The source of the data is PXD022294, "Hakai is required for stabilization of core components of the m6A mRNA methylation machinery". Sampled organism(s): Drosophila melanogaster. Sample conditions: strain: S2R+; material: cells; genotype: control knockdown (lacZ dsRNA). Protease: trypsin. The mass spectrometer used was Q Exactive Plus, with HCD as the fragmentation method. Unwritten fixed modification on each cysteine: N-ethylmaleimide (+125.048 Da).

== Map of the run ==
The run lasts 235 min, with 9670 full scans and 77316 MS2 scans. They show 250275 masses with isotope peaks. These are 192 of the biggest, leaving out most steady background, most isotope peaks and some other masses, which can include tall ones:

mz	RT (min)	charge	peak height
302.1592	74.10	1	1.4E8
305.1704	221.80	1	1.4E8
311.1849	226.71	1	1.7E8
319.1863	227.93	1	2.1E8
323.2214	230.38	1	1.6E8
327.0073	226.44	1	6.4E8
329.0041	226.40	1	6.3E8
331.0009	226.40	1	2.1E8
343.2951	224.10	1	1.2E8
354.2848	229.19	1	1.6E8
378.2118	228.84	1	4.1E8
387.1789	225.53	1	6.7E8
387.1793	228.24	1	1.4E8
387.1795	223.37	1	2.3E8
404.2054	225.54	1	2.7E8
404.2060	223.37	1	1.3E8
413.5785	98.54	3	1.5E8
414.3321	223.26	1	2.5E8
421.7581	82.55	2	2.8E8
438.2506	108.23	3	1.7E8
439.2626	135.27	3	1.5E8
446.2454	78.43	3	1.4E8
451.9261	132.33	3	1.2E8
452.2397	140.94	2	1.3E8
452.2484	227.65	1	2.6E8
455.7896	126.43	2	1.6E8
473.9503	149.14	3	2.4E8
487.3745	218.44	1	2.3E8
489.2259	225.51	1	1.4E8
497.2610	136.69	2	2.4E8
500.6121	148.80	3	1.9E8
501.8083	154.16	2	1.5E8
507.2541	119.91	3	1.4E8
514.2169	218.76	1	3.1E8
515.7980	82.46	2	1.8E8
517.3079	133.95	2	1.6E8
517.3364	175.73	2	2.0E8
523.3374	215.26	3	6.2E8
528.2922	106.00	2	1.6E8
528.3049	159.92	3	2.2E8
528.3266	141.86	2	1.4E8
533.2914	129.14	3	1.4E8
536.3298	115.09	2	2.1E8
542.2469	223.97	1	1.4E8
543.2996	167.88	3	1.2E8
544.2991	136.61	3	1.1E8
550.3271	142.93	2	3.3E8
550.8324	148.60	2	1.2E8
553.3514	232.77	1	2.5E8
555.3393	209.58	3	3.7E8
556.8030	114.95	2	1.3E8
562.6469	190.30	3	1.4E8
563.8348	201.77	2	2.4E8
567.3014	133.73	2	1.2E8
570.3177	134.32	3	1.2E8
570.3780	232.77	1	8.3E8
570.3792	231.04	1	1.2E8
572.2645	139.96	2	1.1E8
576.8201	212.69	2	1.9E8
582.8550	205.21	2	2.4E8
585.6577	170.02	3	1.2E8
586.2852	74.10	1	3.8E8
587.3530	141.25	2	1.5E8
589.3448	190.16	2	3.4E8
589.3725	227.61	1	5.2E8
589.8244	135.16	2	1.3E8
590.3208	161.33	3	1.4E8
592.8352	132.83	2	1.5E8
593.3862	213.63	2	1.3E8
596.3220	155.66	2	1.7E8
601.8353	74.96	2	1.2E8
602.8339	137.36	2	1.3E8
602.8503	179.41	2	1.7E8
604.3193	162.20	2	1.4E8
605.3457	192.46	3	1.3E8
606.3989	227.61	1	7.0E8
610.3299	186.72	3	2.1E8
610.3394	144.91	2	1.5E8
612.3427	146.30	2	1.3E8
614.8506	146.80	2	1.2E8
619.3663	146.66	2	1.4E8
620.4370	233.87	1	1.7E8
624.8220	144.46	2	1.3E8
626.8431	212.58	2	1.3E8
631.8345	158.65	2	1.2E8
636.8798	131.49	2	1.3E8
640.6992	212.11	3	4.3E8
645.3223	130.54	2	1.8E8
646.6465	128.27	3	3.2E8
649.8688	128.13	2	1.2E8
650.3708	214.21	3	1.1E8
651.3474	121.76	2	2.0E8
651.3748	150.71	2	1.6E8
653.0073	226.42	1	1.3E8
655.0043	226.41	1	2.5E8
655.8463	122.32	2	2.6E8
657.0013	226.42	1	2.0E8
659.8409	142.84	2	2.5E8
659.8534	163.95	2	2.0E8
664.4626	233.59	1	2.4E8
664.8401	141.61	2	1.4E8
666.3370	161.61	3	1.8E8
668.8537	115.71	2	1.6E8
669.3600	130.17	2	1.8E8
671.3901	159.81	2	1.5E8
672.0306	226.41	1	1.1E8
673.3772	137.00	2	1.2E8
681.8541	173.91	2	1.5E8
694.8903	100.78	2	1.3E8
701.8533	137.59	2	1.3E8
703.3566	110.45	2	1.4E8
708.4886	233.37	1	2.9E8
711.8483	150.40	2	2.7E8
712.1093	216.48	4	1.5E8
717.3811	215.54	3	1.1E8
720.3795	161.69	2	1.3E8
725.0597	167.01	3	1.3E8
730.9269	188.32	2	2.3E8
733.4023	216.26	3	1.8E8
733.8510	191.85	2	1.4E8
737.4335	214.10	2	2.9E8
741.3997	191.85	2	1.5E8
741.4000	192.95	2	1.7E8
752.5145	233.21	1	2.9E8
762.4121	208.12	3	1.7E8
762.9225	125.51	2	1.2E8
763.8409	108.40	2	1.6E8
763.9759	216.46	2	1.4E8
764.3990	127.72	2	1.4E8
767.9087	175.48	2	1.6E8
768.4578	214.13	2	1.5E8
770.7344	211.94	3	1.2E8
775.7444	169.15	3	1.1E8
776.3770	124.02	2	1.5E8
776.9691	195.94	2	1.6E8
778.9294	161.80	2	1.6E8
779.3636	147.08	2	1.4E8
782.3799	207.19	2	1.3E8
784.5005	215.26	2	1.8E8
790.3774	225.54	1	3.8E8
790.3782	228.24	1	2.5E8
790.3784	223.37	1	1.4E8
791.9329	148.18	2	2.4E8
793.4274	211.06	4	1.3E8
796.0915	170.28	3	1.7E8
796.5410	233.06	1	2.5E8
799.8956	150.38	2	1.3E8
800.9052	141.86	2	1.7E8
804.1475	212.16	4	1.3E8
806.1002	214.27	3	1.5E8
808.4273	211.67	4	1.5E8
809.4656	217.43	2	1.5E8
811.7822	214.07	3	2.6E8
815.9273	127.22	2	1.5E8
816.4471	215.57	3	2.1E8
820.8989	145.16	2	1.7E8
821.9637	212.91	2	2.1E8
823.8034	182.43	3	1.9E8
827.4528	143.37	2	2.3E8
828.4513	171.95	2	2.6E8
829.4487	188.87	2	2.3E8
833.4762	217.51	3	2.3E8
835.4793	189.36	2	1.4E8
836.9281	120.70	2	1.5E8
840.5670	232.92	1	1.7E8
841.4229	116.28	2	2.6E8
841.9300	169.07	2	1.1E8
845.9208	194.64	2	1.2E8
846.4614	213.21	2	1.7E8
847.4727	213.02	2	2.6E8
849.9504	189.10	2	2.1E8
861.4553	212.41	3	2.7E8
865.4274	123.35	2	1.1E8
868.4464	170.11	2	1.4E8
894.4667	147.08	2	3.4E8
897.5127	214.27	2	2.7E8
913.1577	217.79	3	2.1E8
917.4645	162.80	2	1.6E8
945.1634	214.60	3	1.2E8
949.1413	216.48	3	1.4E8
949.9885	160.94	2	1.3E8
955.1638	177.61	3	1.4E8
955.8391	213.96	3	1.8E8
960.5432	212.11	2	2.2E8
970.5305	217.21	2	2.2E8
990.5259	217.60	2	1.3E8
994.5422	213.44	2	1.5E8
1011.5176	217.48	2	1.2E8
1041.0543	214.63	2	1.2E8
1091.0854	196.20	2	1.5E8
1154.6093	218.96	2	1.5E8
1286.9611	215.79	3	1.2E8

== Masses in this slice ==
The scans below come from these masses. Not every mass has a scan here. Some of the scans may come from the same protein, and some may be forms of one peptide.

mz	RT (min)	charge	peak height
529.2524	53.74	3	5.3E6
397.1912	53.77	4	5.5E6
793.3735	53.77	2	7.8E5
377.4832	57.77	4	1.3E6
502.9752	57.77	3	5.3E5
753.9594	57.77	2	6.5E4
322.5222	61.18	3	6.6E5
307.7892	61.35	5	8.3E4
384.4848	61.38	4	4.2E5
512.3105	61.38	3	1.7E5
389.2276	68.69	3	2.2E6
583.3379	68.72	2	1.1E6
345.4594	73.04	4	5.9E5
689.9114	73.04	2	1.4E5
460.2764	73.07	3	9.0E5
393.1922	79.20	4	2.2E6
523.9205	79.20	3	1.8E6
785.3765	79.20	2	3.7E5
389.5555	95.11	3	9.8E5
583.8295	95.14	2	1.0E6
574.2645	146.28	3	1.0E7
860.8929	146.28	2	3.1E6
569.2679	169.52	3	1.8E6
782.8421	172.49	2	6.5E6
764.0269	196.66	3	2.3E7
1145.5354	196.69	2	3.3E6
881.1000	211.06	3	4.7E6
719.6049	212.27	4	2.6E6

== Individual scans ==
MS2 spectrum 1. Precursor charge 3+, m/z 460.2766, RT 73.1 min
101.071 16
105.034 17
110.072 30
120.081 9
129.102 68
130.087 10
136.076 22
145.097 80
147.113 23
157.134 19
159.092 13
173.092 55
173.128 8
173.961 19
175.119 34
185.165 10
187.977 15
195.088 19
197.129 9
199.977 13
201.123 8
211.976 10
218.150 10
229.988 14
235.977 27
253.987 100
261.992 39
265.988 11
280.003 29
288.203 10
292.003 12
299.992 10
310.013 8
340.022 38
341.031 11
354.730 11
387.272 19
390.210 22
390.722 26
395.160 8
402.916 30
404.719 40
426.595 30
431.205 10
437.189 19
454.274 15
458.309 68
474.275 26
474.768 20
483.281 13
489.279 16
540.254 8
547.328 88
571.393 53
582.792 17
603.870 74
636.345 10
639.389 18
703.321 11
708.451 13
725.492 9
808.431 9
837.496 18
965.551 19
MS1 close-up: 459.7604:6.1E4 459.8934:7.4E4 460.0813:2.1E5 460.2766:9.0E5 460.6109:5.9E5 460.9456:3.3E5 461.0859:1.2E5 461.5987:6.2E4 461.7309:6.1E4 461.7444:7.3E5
Assignments:
175.119  y1
288.203  y2
387.272  y3
458.309  y4
571.393  y5
708.451  y6
354.730  y6²⁺
837.496  y7
965.551  y8
483.281  y8²⁺
547.328  y9²⁺
603.870  y10²⁺
402.916  y10³⁺
639.389  y11²⁺
426.595  y11³⁺
173.092  b2
808.431  b7
404.719  b7²⁺
474.275  y8-H2O²⁺
474.768  y8-NH3²⁺
145.097  a2
454.274  p-H2O³⁺
101.071  imm Q
110.072  imm H
Leading candidate: TAIKQEHLAVLR, probability 99%
From: leucine--tRNA ligase (LeuRS, Q8MRF8)

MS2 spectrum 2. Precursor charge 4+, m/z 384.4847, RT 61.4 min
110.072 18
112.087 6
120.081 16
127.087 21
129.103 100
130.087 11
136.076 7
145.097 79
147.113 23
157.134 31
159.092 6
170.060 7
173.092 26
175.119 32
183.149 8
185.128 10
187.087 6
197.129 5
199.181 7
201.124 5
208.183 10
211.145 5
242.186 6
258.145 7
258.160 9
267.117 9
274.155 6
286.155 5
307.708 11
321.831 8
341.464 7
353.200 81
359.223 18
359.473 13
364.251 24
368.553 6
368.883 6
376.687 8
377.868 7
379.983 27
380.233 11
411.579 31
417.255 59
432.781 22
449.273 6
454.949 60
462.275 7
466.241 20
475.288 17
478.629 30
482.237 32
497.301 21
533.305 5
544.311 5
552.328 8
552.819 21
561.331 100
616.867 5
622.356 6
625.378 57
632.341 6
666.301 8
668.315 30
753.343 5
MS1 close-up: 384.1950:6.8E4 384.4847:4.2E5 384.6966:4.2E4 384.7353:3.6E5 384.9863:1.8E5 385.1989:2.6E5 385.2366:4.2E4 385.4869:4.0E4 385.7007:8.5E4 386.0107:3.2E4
Relative to scan 1, the neutral mass is about 156.10 Da heavier. The peaks in common include that scan's b2 and y1. Shifted by that mass, divided by the ion's charge: that scan's y6²⁺ to 432.781 (y7²⁺ here), y8²⁺ to 561.331 (y9²⁺ here), y9²⁺ to 625.378 (y10²⁺ here), y10³⁺ to 454.949 (y11³⁺ here), y11³⁺ to 478.629 (y12³⁺ here).
Assignments:
175.119  y1
307.708  y5²⁺
364.251  y6²⁺
432.781  y7²⁺
497.301  y8²⁺
561.331  y9²⁺
625.378  y10²⁺
417.255  y10³⁺
454.949  y11³⁺
341.464  y11⁴⁺
478.629  y12³⁺
359.223  y12⁴⁺
173.092  b2
552.328  y9-H2O²⁺
552.819  y9-NH3²⁺
616.867  y10-NH3²⁺
145.097  a2
379.983  p-H2O⁴⁺
380.233  p-NH3⁴⁺
157.134  int(AI-CO)
185.128  int(AI)
242.186  int(IK)
110.072  imm H
112.087  imm R-NH3
359.473  y12⁴⁺ 13C
Leading candidate: TAIKQEHLAVLRR, probability 99%
From: leucine--tRNA ligase (LeuRS, Q8MRF8)

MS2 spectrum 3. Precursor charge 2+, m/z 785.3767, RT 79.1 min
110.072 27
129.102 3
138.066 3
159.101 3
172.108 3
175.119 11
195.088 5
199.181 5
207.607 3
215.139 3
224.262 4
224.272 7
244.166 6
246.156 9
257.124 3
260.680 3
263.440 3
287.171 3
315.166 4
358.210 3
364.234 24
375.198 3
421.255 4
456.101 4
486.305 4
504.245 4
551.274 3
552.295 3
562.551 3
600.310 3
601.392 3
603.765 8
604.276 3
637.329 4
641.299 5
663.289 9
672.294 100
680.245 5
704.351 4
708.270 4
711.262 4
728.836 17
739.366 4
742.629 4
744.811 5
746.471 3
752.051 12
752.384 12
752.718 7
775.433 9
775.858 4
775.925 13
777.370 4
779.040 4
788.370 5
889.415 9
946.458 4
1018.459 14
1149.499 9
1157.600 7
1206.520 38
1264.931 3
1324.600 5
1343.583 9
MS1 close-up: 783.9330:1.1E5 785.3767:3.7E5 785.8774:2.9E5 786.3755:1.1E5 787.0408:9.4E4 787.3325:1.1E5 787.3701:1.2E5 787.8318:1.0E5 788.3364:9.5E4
Assignments:
175.119  y1
246.156  y2
375.198  y3
504.245  y4
641.299  y5
788.370  y6
889.415  y7
1018.459  y8
1149.499  y9
1206.520  y10
603.765  y10²⁺
1343.583  y11
672.294  y11²⁺
728.836  y12²⁺
364.234  b3
421.255  b4
552.295  b5
1324.600  b11
663.289  y11-H2O²⁺
199.181  a2
195.088  int(HG)
110.072  imm H
Leading candidate: ILHGMETFHEEAR, probability 99%
From: leucine--tRNA ligase (LeuRS, Q8MRF8)

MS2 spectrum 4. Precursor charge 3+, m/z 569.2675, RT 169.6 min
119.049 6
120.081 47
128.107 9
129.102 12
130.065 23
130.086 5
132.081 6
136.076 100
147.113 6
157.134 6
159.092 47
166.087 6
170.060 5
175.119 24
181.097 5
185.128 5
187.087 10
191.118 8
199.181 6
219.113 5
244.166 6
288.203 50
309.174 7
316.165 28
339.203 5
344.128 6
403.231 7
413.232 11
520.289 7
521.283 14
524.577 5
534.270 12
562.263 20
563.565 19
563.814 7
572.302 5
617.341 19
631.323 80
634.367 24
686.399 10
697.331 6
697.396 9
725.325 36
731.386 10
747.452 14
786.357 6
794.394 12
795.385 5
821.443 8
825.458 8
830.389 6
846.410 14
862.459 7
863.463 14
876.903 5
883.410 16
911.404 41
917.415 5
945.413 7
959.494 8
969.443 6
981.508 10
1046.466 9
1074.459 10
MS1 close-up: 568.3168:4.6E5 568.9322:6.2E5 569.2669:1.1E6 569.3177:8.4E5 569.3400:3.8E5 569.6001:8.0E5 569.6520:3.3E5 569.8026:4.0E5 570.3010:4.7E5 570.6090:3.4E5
Assignments:
175.119  y1
288.203  y2
403.231  y3
534.270  y4
631.323  y5
316.165  y5²⁺
794.394  y6
562.263  b4
725.325  b5
911.404  b6
1074.459  b7
697.331  a5
883.410  a6
344.128  int(PMD)
120.081  imm F
136.076  imm Y
159.092  imm W
Leading candidate: REFEYWYPMDLR picked at isotope +1, probability 99%
From: leucine--tRNA ligase (LeuRS, Q8MRF8)

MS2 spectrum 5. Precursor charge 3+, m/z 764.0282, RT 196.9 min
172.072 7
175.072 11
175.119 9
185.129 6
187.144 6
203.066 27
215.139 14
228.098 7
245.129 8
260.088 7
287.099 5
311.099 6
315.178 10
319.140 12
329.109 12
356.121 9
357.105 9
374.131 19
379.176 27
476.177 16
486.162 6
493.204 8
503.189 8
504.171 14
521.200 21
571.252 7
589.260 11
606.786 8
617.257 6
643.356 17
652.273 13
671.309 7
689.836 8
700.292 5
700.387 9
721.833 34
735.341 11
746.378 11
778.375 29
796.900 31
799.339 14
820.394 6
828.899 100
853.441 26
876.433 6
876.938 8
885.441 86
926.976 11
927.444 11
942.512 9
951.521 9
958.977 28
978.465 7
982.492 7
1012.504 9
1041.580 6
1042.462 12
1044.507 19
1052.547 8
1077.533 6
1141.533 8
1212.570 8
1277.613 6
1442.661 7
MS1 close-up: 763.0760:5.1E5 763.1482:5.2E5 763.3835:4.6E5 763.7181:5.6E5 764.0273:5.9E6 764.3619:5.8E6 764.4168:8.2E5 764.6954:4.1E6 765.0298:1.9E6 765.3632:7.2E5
Assignments:
175.119  y1
379.176  y3
652.273  y6
799.339  y7
927.444  y8
1042.462  y9
1141.533  y10
1212.570  y11
606.786  y11²⁺
671.309  y12²⁺
1442.661  y13
721.833  y13²⁺
778.375  y14²⁺
828.899  y15²⁺
885.441  y16²⁺
958.977  y17²⁺
1044.507  y19²⁺
203.066  b2
260.088  b3
374.131  b4
521.200  b5
315.178  y3-CH4SO
735.341  y7-CH4SO
978.465  y9-CH4SO
1077.533  y10-CH4SO
1277.613  y12-CH4SO
689.836  y13-CH4SO²⁺
746.378  y14-CH4SO²⁺
796.900  y15-CH4SO²⁺
853.441  y16-CH4SO²⁺
876.433  y16-H2O²⁺
926.976  y17-CH4SO²⁺
1012.504  y19-CH4SO²⁺
356.121  b4-H2O
357.105  b4-NH3
503.189  b5-H2O
504.171  b5-NH3
617.257  b6-NH3
175.072  a2
493.204  a5
172.072  int(GN)
187.144  int(LT-CO)
215.139  int(LT)
287.099  int(DGN)
319.140  int(GNF)
876.938  y16-H2O²⁺ 13C
Leading candidate: SDGNFLTLTEAVDKFSADGM(ox)R, probability 99%
From: leucine--tRNA ligase (LeuRS, Q8MRF8)

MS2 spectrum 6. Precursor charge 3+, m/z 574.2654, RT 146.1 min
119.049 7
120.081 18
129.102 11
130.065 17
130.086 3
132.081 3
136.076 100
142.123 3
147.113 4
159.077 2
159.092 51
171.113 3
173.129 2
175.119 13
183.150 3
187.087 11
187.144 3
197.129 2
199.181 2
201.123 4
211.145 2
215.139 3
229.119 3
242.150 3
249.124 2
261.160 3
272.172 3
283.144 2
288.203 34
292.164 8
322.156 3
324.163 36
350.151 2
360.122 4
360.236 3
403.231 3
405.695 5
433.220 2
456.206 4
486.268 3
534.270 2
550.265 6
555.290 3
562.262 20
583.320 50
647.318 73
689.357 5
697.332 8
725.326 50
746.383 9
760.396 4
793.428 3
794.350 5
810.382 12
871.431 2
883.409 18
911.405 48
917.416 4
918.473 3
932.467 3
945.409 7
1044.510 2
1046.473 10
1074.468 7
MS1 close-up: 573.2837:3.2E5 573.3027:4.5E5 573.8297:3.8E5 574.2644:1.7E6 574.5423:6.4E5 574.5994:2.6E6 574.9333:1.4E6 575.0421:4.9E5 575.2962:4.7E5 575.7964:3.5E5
Assignments:
175.119  y1
288.203  y2
403.231  y3
550.265  y4
647.318  y5
324.163  y5²⁺
810.382  y6
405.695  y6²⁺
433.220  b3
562.262  b4
725.326  b5
911.405  b6
456.206  b6²⁺
1074.468  b7
486.268  y4-CH4SO
583.320  y5-CH4SO
292.164  y5-CH4SO²⁺
746.383  y6-CH4SO
932.467  y7-CH4SO
534.270  a4
697.332  a5
883.409  a6
1046.473  a7
201.123  int(DL-CO)
229.119  int(DL)
322.156  int(YW-CO)
350.151  int(YW)
360.122  int(PM(ox)D)
120.081  imm F
136.076  imm Y
159.092  imm W
Leading candidate: REFEYWYPM(ox)DLR, probability 99%
From: leucine--tRNA ligase (LeuRS, Q8MRF8)

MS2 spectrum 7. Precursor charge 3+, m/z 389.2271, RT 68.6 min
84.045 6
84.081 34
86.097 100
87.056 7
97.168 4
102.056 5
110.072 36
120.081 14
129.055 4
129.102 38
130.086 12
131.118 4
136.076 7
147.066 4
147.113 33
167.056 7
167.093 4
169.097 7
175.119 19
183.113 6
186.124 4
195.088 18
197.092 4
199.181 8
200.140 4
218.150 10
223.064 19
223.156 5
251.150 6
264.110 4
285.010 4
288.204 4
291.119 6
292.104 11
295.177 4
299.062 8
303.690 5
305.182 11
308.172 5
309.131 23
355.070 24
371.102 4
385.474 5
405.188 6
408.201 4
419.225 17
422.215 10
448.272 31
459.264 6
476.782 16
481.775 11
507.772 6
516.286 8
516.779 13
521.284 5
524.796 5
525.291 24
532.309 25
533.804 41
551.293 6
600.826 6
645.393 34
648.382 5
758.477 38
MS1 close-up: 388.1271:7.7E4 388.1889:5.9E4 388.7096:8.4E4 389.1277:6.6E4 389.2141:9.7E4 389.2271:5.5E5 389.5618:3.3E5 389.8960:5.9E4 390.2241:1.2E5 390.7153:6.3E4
Assignments:
147.113  y1
218.150  y2
305.182  y3
419.225  y4
532.309  y5
645.393  y6
758.477  y7
448.272  y8²⁺
476.782  y9²⁺
533.804  y10²⁺
408.201  b4
521.284  b5
129.102  y1-H2O
130.086  y1-NH3
200.140  y2-H2O
524.796  y10-H2O²⁺
525.291  y10-NH3²⁺
197.092  b2-NH3
186.124  a2
167.093  int(GH-CO)
195.088  int(GH)
223.156  int(HL-CO)
251.150  int(HL)
308.172  int(GHL)
309.131  int(NGH)
422.215  int(NGHL)
84.081  imm K-NH3
86.097  imm L/I
87.056  imm N
110.072  imm H
Leading candidate: VNGHLLLNSAK, probability 99%
From: leucine--tRNA ligase (LeuRS, Q8MRF8)

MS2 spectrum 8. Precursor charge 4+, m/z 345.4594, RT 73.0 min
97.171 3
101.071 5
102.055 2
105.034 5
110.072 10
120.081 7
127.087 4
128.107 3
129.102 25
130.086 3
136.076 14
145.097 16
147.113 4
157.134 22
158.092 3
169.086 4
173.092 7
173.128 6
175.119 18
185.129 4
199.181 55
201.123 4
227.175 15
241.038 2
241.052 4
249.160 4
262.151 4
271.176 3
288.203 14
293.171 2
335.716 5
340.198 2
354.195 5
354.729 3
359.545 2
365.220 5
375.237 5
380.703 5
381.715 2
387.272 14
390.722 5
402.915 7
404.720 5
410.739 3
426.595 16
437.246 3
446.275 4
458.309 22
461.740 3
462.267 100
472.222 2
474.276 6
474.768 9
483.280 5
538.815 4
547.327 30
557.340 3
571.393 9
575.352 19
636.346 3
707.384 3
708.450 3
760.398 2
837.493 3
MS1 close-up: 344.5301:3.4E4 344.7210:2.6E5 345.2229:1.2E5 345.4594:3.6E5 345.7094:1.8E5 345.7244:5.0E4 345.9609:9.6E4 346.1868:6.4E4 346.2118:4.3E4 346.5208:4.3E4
The same neutral mass as scan 1, in a different charge state and at about the same time. The peaks in common include scan 1's y5, y6, y6²⁺, y7, y8²⁺, y9²⁺, y10³⁺ and y11³⁺.
Assignments:
175.119  y1
288.203  y2
387.272  y3
458.309  y4
571.393  y5
708.450  y6
354.729  y6²⁺
837.493  y7
483.280  y8²⁺
547.327  y9²⁺
365.220  y9³⁺
402.915  y10³⁺
426.595  y11³⁺
173.092  b2
404.720  b7²⁺
158.092  y1-NH3
271.176  y2-NH3
410.739  y7-NH3²⁺
474.276  y8-H2O²⁺
474.768  y8-NH3²⁺
538.815  y9-NH3²⁺
145.097  a2
101.071  imm Q
102.055  imm E
110.072  imm H
Leading candidate: TAIKQEHLAVLR, probability 99%
From: leucine--tRNA ligase (LeuRS, Q8MRF8)

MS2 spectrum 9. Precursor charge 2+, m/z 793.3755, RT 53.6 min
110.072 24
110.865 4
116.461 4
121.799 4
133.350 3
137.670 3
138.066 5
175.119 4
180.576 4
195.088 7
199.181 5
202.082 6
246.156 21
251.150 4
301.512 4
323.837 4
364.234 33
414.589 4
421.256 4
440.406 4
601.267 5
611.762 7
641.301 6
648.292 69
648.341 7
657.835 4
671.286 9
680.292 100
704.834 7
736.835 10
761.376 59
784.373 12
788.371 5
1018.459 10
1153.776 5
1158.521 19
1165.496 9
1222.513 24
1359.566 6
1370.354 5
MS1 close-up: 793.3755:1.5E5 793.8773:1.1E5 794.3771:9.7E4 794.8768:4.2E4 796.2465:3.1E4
Relative to scan 3, this peptide measures about 16.00 Da heavier. Shared peaks include that scan's b3, b4, y1, y2, y5, y6 and y8. Shifted by that mass, divided by the ion's charge: scan 3's y9 to 1165.496, y10 to 1222.513, y10²⁺ to 611.762, y11 to 1359.566, y11²⁺ to 680.292.
Assignments:
175.119  y1
246.156  y2
641.301  y5
788.371  y6
1018.459  y8
1165.496  y9
1222.513  y10
611.762  y10²⁺
1359.566  y11
680.292  y11²⁺
736.835  y12²⁺
364.234  b3
421.256  b4
1158.521  y10-CH4SO
648.292  y11-CH4SO²⁺
671.286  y11-H2O²⁺
704.834  y12-CH4SO²⁺
199.181  a2
761.376  p-CH4SO²⁺
784.373  p-H2O²⁺
195.088  int(HG)
251.150  int(LH)
110.072  imm H
Leading candidate: ILHGM(ox)ETFHEEAR, probability 99%
From: leucine--tRNA ligase (LeuRS, Q8MRF8)

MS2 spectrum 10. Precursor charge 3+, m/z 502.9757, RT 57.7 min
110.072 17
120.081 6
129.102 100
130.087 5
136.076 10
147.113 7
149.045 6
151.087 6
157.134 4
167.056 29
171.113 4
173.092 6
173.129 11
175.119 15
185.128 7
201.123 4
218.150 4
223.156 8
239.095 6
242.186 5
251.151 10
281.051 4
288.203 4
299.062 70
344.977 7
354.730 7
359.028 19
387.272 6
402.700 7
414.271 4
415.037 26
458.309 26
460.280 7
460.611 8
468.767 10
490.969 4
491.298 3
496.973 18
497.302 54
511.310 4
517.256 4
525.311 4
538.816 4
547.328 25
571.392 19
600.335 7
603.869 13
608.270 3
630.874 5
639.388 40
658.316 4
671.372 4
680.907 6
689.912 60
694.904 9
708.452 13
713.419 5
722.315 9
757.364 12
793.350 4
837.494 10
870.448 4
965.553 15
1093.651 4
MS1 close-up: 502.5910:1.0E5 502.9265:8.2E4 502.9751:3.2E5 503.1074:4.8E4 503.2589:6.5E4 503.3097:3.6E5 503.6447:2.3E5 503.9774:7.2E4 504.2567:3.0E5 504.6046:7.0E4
Compared with scan 8, the neutral mass is about 128.10 Da heavier. Recurring here: scan 8's y2, y3, y4, y5, y6, y6²⁺, y7 and y9²⁺. Moved by the same mass, divided by the ion's charge: that scan's b7²⁺ to 468.767 (b8²⁺ here).
Assignments:
175.119  y1
288.203  y2
387.272  y3
458.309  y4
571.392  y5
708.452  y6
354.730  y6²⁺
837.494  y7
965.553  y8
1093.651  y9
547.328  y9²⁺
603.869  y10²⁺
639.388  y11²⁺
689.912  y12²⁺
460.280  y12³⁺
414.271  b4
468.767  b8²⁺
525.311  b9²⁺
538.816  y9-NH3²⁺
630.874  y11-NH3²⁺
680.907  y12-H2O²⁺
496.973  p-H2O³⁺
497.302  p-NH3³⁺
157.134  int(AI-CO)
171.113  int(AV)
173.092  int(TA)
185.128  int(AI)
223.156  int(HL-CO)
242.186  int(IK)
251.151  int(HL)
110.072  imm H
460.611  y12³⁺ 13C
Leading candidate: KTAIKQEHLAVLR, probability 99%
From: leucine--tRNA ligase (LeuRS, Q8MRF8)
Apparently also in the isolation window: AKEIASLANEM(ox)NAK, 3+, precursor 502.59. Ions: y1 147.113, y2 218.150, b6 600.335, y5 608.270, b7 713.419, y6 722.315, y7 793.350

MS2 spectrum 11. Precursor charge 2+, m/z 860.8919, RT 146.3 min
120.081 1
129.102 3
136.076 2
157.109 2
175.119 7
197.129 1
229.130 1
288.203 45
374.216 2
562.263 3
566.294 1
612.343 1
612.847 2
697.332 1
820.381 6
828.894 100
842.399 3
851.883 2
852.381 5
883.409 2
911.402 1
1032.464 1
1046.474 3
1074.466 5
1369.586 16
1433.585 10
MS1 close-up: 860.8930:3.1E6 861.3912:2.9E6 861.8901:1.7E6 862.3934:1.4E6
The same neutral mass as scan 6, in a different charge state and at about the same time. The peaks in common include scan 6's b4, b6, b7, y1 and y2.
Assignments:
175.119  y1
288.203  y2
562.263  b4
911.402  b6
1074.466  b7
1433.585  b10
157.109  y1-H2O
1369.586  b10-CH4SO
883.409  a6
1046.474  a7
828.894  p-CH4SO²⁺
851.883  p-H2O²⁺
852.381  p-NH3²⁺
120.081  imm F
136.076  imm Y
Leading candidate: REFEYWYPM(ox)DLR, probability 90%
From: leucine--tRNA ligase (LeuRS, Q8MRF8)

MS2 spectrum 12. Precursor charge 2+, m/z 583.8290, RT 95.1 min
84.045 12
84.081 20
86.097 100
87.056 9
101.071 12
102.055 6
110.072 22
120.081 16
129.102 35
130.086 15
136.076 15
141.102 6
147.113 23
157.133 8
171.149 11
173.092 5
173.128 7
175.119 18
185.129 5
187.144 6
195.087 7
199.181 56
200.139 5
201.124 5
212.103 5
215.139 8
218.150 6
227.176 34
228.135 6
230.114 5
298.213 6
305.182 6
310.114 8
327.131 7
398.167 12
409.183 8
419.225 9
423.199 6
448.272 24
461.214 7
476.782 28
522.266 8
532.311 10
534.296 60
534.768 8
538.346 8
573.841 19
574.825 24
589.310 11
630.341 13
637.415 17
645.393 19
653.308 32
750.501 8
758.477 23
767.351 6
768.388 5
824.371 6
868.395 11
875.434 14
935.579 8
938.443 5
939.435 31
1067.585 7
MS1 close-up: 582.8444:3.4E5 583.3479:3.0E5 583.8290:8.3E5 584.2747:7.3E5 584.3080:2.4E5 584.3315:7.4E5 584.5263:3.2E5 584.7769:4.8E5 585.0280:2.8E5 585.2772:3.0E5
Compared with scan 7, the neutral mass is about 0.98 Da heavier. The peaks in common include scan 7's y2, y3, y4, y5, y6, y7, y8²⁺ and y9²⁺. Shifted by that mass, divided by the ion's charge: that scan's b4 to 409.183, b5 to 522.266, y10²⁺ to 534.296.
Assignments:
147.113  y1
218.150  y2
305.182  y3
419.225  y4
532.311  y5
645.393  y6
758.477  y7
448.272  y8²⁺
476.782  y9²⁺
1067.585  y10
534.296  y10²⁺
409.183  b4
522.266  b5
129.102  y1-H2O
130.086  y1-NH3
200.139  y2-H2O
201.124  y2-NH3
574.825  p-H2O²⁺
195.087  int(GH)
199.181  int(LL-CO)
227.176  int(LL)
228.135  int(LN)
310.114  int(N(deam)GH)
423.199  int(N(deam)GHL)
84.081  imm K-NH3
86.097  imm L/I
87.056  imm N
110.072  imm H
Leading candidate: VN(deam)GHLLLNSAK, probability 99%
From: leucine--tRNA ligase (LeuRS, Q8MRF8)

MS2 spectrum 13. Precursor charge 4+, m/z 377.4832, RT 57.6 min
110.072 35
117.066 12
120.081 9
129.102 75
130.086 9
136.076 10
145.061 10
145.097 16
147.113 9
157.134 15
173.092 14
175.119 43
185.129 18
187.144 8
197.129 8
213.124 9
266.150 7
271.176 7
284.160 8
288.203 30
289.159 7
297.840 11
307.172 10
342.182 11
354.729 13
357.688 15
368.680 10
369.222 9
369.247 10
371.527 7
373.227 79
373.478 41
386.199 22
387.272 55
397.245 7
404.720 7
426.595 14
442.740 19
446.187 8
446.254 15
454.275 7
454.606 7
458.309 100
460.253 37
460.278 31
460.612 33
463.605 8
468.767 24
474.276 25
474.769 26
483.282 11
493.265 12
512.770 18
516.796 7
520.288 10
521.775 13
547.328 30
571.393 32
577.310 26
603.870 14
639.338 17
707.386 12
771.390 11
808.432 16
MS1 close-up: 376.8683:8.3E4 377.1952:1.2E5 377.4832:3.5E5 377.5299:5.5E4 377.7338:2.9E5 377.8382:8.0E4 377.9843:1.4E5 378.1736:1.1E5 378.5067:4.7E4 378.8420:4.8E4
Same neutral mass as scan 10, at another charge and at about the same time. Shared peaks include scan 10's y2, y3, y4, y5, y6²⁺, y9²⁺, y10²⁺ and y12³⁺.
Assignments:
175.119  y1
288.203  y2
387.272  y3
458.309  y4
571.393  y5
354.729  y6²⁺
483.282  y8²⁺
547.328  y9²⁺
603.870  y10²⁺
426.595  y11³⁺
460.278  y12³⁺
468.767  b8²⁺
271.176  y2-NH3
474.276  y8-H2O²⁺
474.769  y8-NH3²⁺
213.124  b2-NH3
284.160  b3-NH3
397.245  b4-NH3
460.253  b8-NH3²⁺
516.796  b9-NH3²⁺
373.227  p-NH3⁴⁺
145.097  int(TA-CO)
157.134  int(AI-CO)
173.092  int(TA)
185.129  int(AI)
110.072  imm H
373.478  p-NH3⁴⁺ 13C
460.612  y12³⁺ 13C
Leading candidate: KTAIKQEHLAVLR, probability 99%
From: leucine--tRNA ligase (LeuRS, Q8MRF8)

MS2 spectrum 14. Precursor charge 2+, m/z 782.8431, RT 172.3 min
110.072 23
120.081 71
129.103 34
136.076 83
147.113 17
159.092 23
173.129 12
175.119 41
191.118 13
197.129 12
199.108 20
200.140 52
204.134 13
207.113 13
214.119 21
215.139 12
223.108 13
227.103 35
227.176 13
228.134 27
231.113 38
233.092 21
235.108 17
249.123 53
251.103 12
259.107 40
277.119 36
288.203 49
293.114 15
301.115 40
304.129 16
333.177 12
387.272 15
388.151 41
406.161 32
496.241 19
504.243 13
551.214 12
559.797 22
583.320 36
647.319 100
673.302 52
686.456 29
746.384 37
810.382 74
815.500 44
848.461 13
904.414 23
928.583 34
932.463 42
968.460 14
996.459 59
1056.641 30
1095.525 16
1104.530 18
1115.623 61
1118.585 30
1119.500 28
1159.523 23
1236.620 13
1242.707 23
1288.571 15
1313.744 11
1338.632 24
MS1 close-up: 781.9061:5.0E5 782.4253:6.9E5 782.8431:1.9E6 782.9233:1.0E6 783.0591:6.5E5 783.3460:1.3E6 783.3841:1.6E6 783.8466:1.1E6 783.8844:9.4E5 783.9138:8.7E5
Against scan 11, the neutral mass is about 156.10 Da lighter. The peaks in common include that scan's y1 and y2. Shifted by that mass: scan 11's b4 to 406.161 (b3 here).
Assignments:
175.119  y1
288.203  y2
647.319  y5
810.382  y6
996.459  y7
1159.523  y8
1288.571  y9
277.119  b2
406.161  b3
583.320  y5-CH4SO
746.384  y6-CH4SO
932.463  y7-CH4SO
1095.525  y8-CH4SO
259.107  b2-H2O
388.151  b3-H2O
551.214  b4-H2O
249.123  a2
120.081  imm F
136.076  imm Y
159.092  imm W
Leading candidate: EFEYWYPM(ox)DLR, probability 99%
From: leucine--tRNA ligase (LeuRS, Q8MRF8)

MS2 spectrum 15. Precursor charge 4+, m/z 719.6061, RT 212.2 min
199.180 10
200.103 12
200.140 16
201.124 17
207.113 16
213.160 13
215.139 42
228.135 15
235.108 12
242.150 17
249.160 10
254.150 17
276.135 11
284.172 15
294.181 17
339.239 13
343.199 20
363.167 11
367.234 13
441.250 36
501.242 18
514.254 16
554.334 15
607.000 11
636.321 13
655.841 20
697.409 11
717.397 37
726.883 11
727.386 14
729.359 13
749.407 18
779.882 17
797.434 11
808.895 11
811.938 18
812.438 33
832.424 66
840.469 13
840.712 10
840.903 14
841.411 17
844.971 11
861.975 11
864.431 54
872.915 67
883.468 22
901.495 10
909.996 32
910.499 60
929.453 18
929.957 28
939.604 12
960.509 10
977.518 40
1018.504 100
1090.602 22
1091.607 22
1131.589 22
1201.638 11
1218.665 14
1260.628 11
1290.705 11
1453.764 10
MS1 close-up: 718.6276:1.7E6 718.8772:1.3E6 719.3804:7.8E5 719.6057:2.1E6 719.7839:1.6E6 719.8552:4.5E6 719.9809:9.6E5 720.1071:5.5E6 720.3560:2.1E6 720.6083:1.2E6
Assignments:
294.181  y2
441.250  y3
554.334  y4
717.397  y5
832.424  y6
1018.504  y7
1131.589  y8
1260.628  y9
883.468  b9
655.841  b13²⁺
729.359  b14²⁺
779.882  b15²⁺
872.915  b17²⁺
929.453  b18²⁺
501.242  y7-NH3²⁺
1090.602  b11-H2O
339.239  int(IKP)
929.957  b18²⁺ 13C
1091.607  b11-H2O 13C
Leading candidate: GEKPGPFGIKPSDM(ox)TGEIWDYIFFK, probability 99%
From: leucine--tRNA ligase (LeuRS, Q8MRF8)

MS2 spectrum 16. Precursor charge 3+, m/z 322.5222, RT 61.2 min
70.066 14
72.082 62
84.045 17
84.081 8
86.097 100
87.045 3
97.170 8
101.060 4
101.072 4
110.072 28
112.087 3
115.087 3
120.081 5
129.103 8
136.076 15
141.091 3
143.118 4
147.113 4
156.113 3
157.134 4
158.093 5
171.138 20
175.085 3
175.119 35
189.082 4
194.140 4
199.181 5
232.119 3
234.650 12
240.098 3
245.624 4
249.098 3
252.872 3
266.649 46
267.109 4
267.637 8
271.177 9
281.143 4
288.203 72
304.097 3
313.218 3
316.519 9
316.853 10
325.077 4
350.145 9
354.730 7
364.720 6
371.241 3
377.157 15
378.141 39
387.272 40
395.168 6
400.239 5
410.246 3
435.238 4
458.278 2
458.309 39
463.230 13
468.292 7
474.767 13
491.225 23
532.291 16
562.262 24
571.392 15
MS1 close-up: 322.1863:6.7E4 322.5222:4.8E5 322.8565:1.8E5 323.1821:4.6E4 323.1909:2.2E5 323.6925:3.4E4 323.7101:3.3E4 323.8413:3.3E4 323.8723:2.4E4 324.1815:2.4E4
Relative to scan 1, the neutral mass is about 413.26 Da lighter. The peaks in common include scan 1's y1, y2, y3, y4, y5 and y6²⁺. Moved by the same mass: scan 1's b7 to 395.168 (b3 here).
Assignments:
175.119  y1
288.203  y2
387.272  y3
194.140  y3²⁺
458.309  y4
571.392  y5
354.730  y6²⁺
395.168  b3
158.093  y1-NH3
271.177  y2-NH3
410.246  y7-H2O²⁺
240.098  b2-H2O
377.157  b3-H2O
378.141  b3-NH3
189.082  b3-H2O²⁺
491.225  b4-NH3
245.624  b4-H2O²⁺
562.262  b5-NH3
281.143  b5-H2O²⁺
101.072  a1
316.519  p-H2O³⁺
249.098  int(EH-H2O)
267.109  int(EH)
72.082  imm V
84.045  imm E-H2O
86.097  imm L/I
110.072  imm H
112.087  imm R-NH3
316.853  p-H2O³⁺ 13C
Leading candidate: QEHLAVLR, probability 99%
From: leucine--tRNA ligase (LeuRS, Q8MRF8)

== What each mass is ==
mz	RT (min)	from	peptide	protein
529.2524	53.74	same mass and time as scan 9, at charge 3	ILHGM(ox)ETFHEEAR	LeuRS
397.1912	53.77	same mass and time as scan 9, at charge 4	ILHGM(ox)ETFHEEAR	LeuRS
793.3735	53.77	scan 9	ILHGM(ox)ETFHEEAR	LeuRS
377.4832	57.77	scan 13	KTAIKQEHLAVLR	LeuRS
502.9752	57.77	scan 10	KTAIKQEHLAVLR	LeuRS
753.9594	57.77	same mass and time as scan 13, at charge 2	KTAIKQEHLAVLR	LeuRS
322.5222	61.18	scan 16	QEHLAVLR	LeuRS
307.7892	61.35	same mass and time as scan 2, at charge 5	TAIKQEHLAVLRR	LeuRS
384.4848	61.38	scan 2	TAIKQEHLAVLRR	LeuRS
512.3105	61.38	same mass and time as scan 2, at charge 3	TAIKQEHLAVLRR	LeuRS
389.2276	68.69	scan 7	VNGHLLLNSAK	LeuRS
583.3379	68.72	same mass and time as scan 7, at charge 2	VNGHLLLNSAK	LeuRS
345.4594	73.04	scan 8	TAIKQEHLAVLR	LeuRS
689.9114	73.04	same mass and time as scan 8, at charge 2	TAIKQEHLAVLR	LeuRS
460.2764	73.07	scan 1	TAIKQEHLAVLR	LeuRS
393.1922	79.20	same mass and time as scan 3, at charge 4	ILHGMETFHEEAR	LeuRS
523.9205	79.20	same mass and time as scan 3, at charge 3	ILHGMETFHEEAR	LeuRS
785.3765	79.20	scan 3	ILHGMETFHEEAR	LeuRS
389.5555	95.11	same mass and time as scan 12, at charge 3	VN(deam)GHLLLNSAK	LeuRS
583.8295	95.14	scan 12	VN(deam)GHLLLNSAK	LeuRS
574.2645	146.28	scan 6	REFEYWYPM(ox)DLR	LeuRS
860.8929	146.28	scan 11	REFEYWYPM(ox)DLR	LeuRS
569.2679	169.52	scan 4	REFEYWYPMDLR picked at isotope +1	LeuRS
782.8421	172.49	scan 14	EFEYWYPM(ox)DLR	LeuRS
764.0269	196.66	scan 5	SDGNFLTLTEAVDKFSADGM(ox)R	LeuRS
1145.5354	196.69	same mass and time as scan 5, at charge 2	SDGNFLTLTEAVDKFSADGM(ox)R	LeuRS
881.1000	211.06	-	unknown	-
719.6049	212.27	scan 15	GEKPGPFGIKPSDM(ox)TGEIWDYIFFK	LeuRS

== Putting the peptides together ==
- Scans 1, 2, 3, 4, 5, 6, 7, 8, 9, 10, 11, 12, 13, 14, 15 and 16: 10 peptides of leucine--tRNA ligase (LeuRS, Q8MRF8). These scans cover residues 546-558, 617-641, 648-672, 707-717 and 721-741 of its 1182 residues.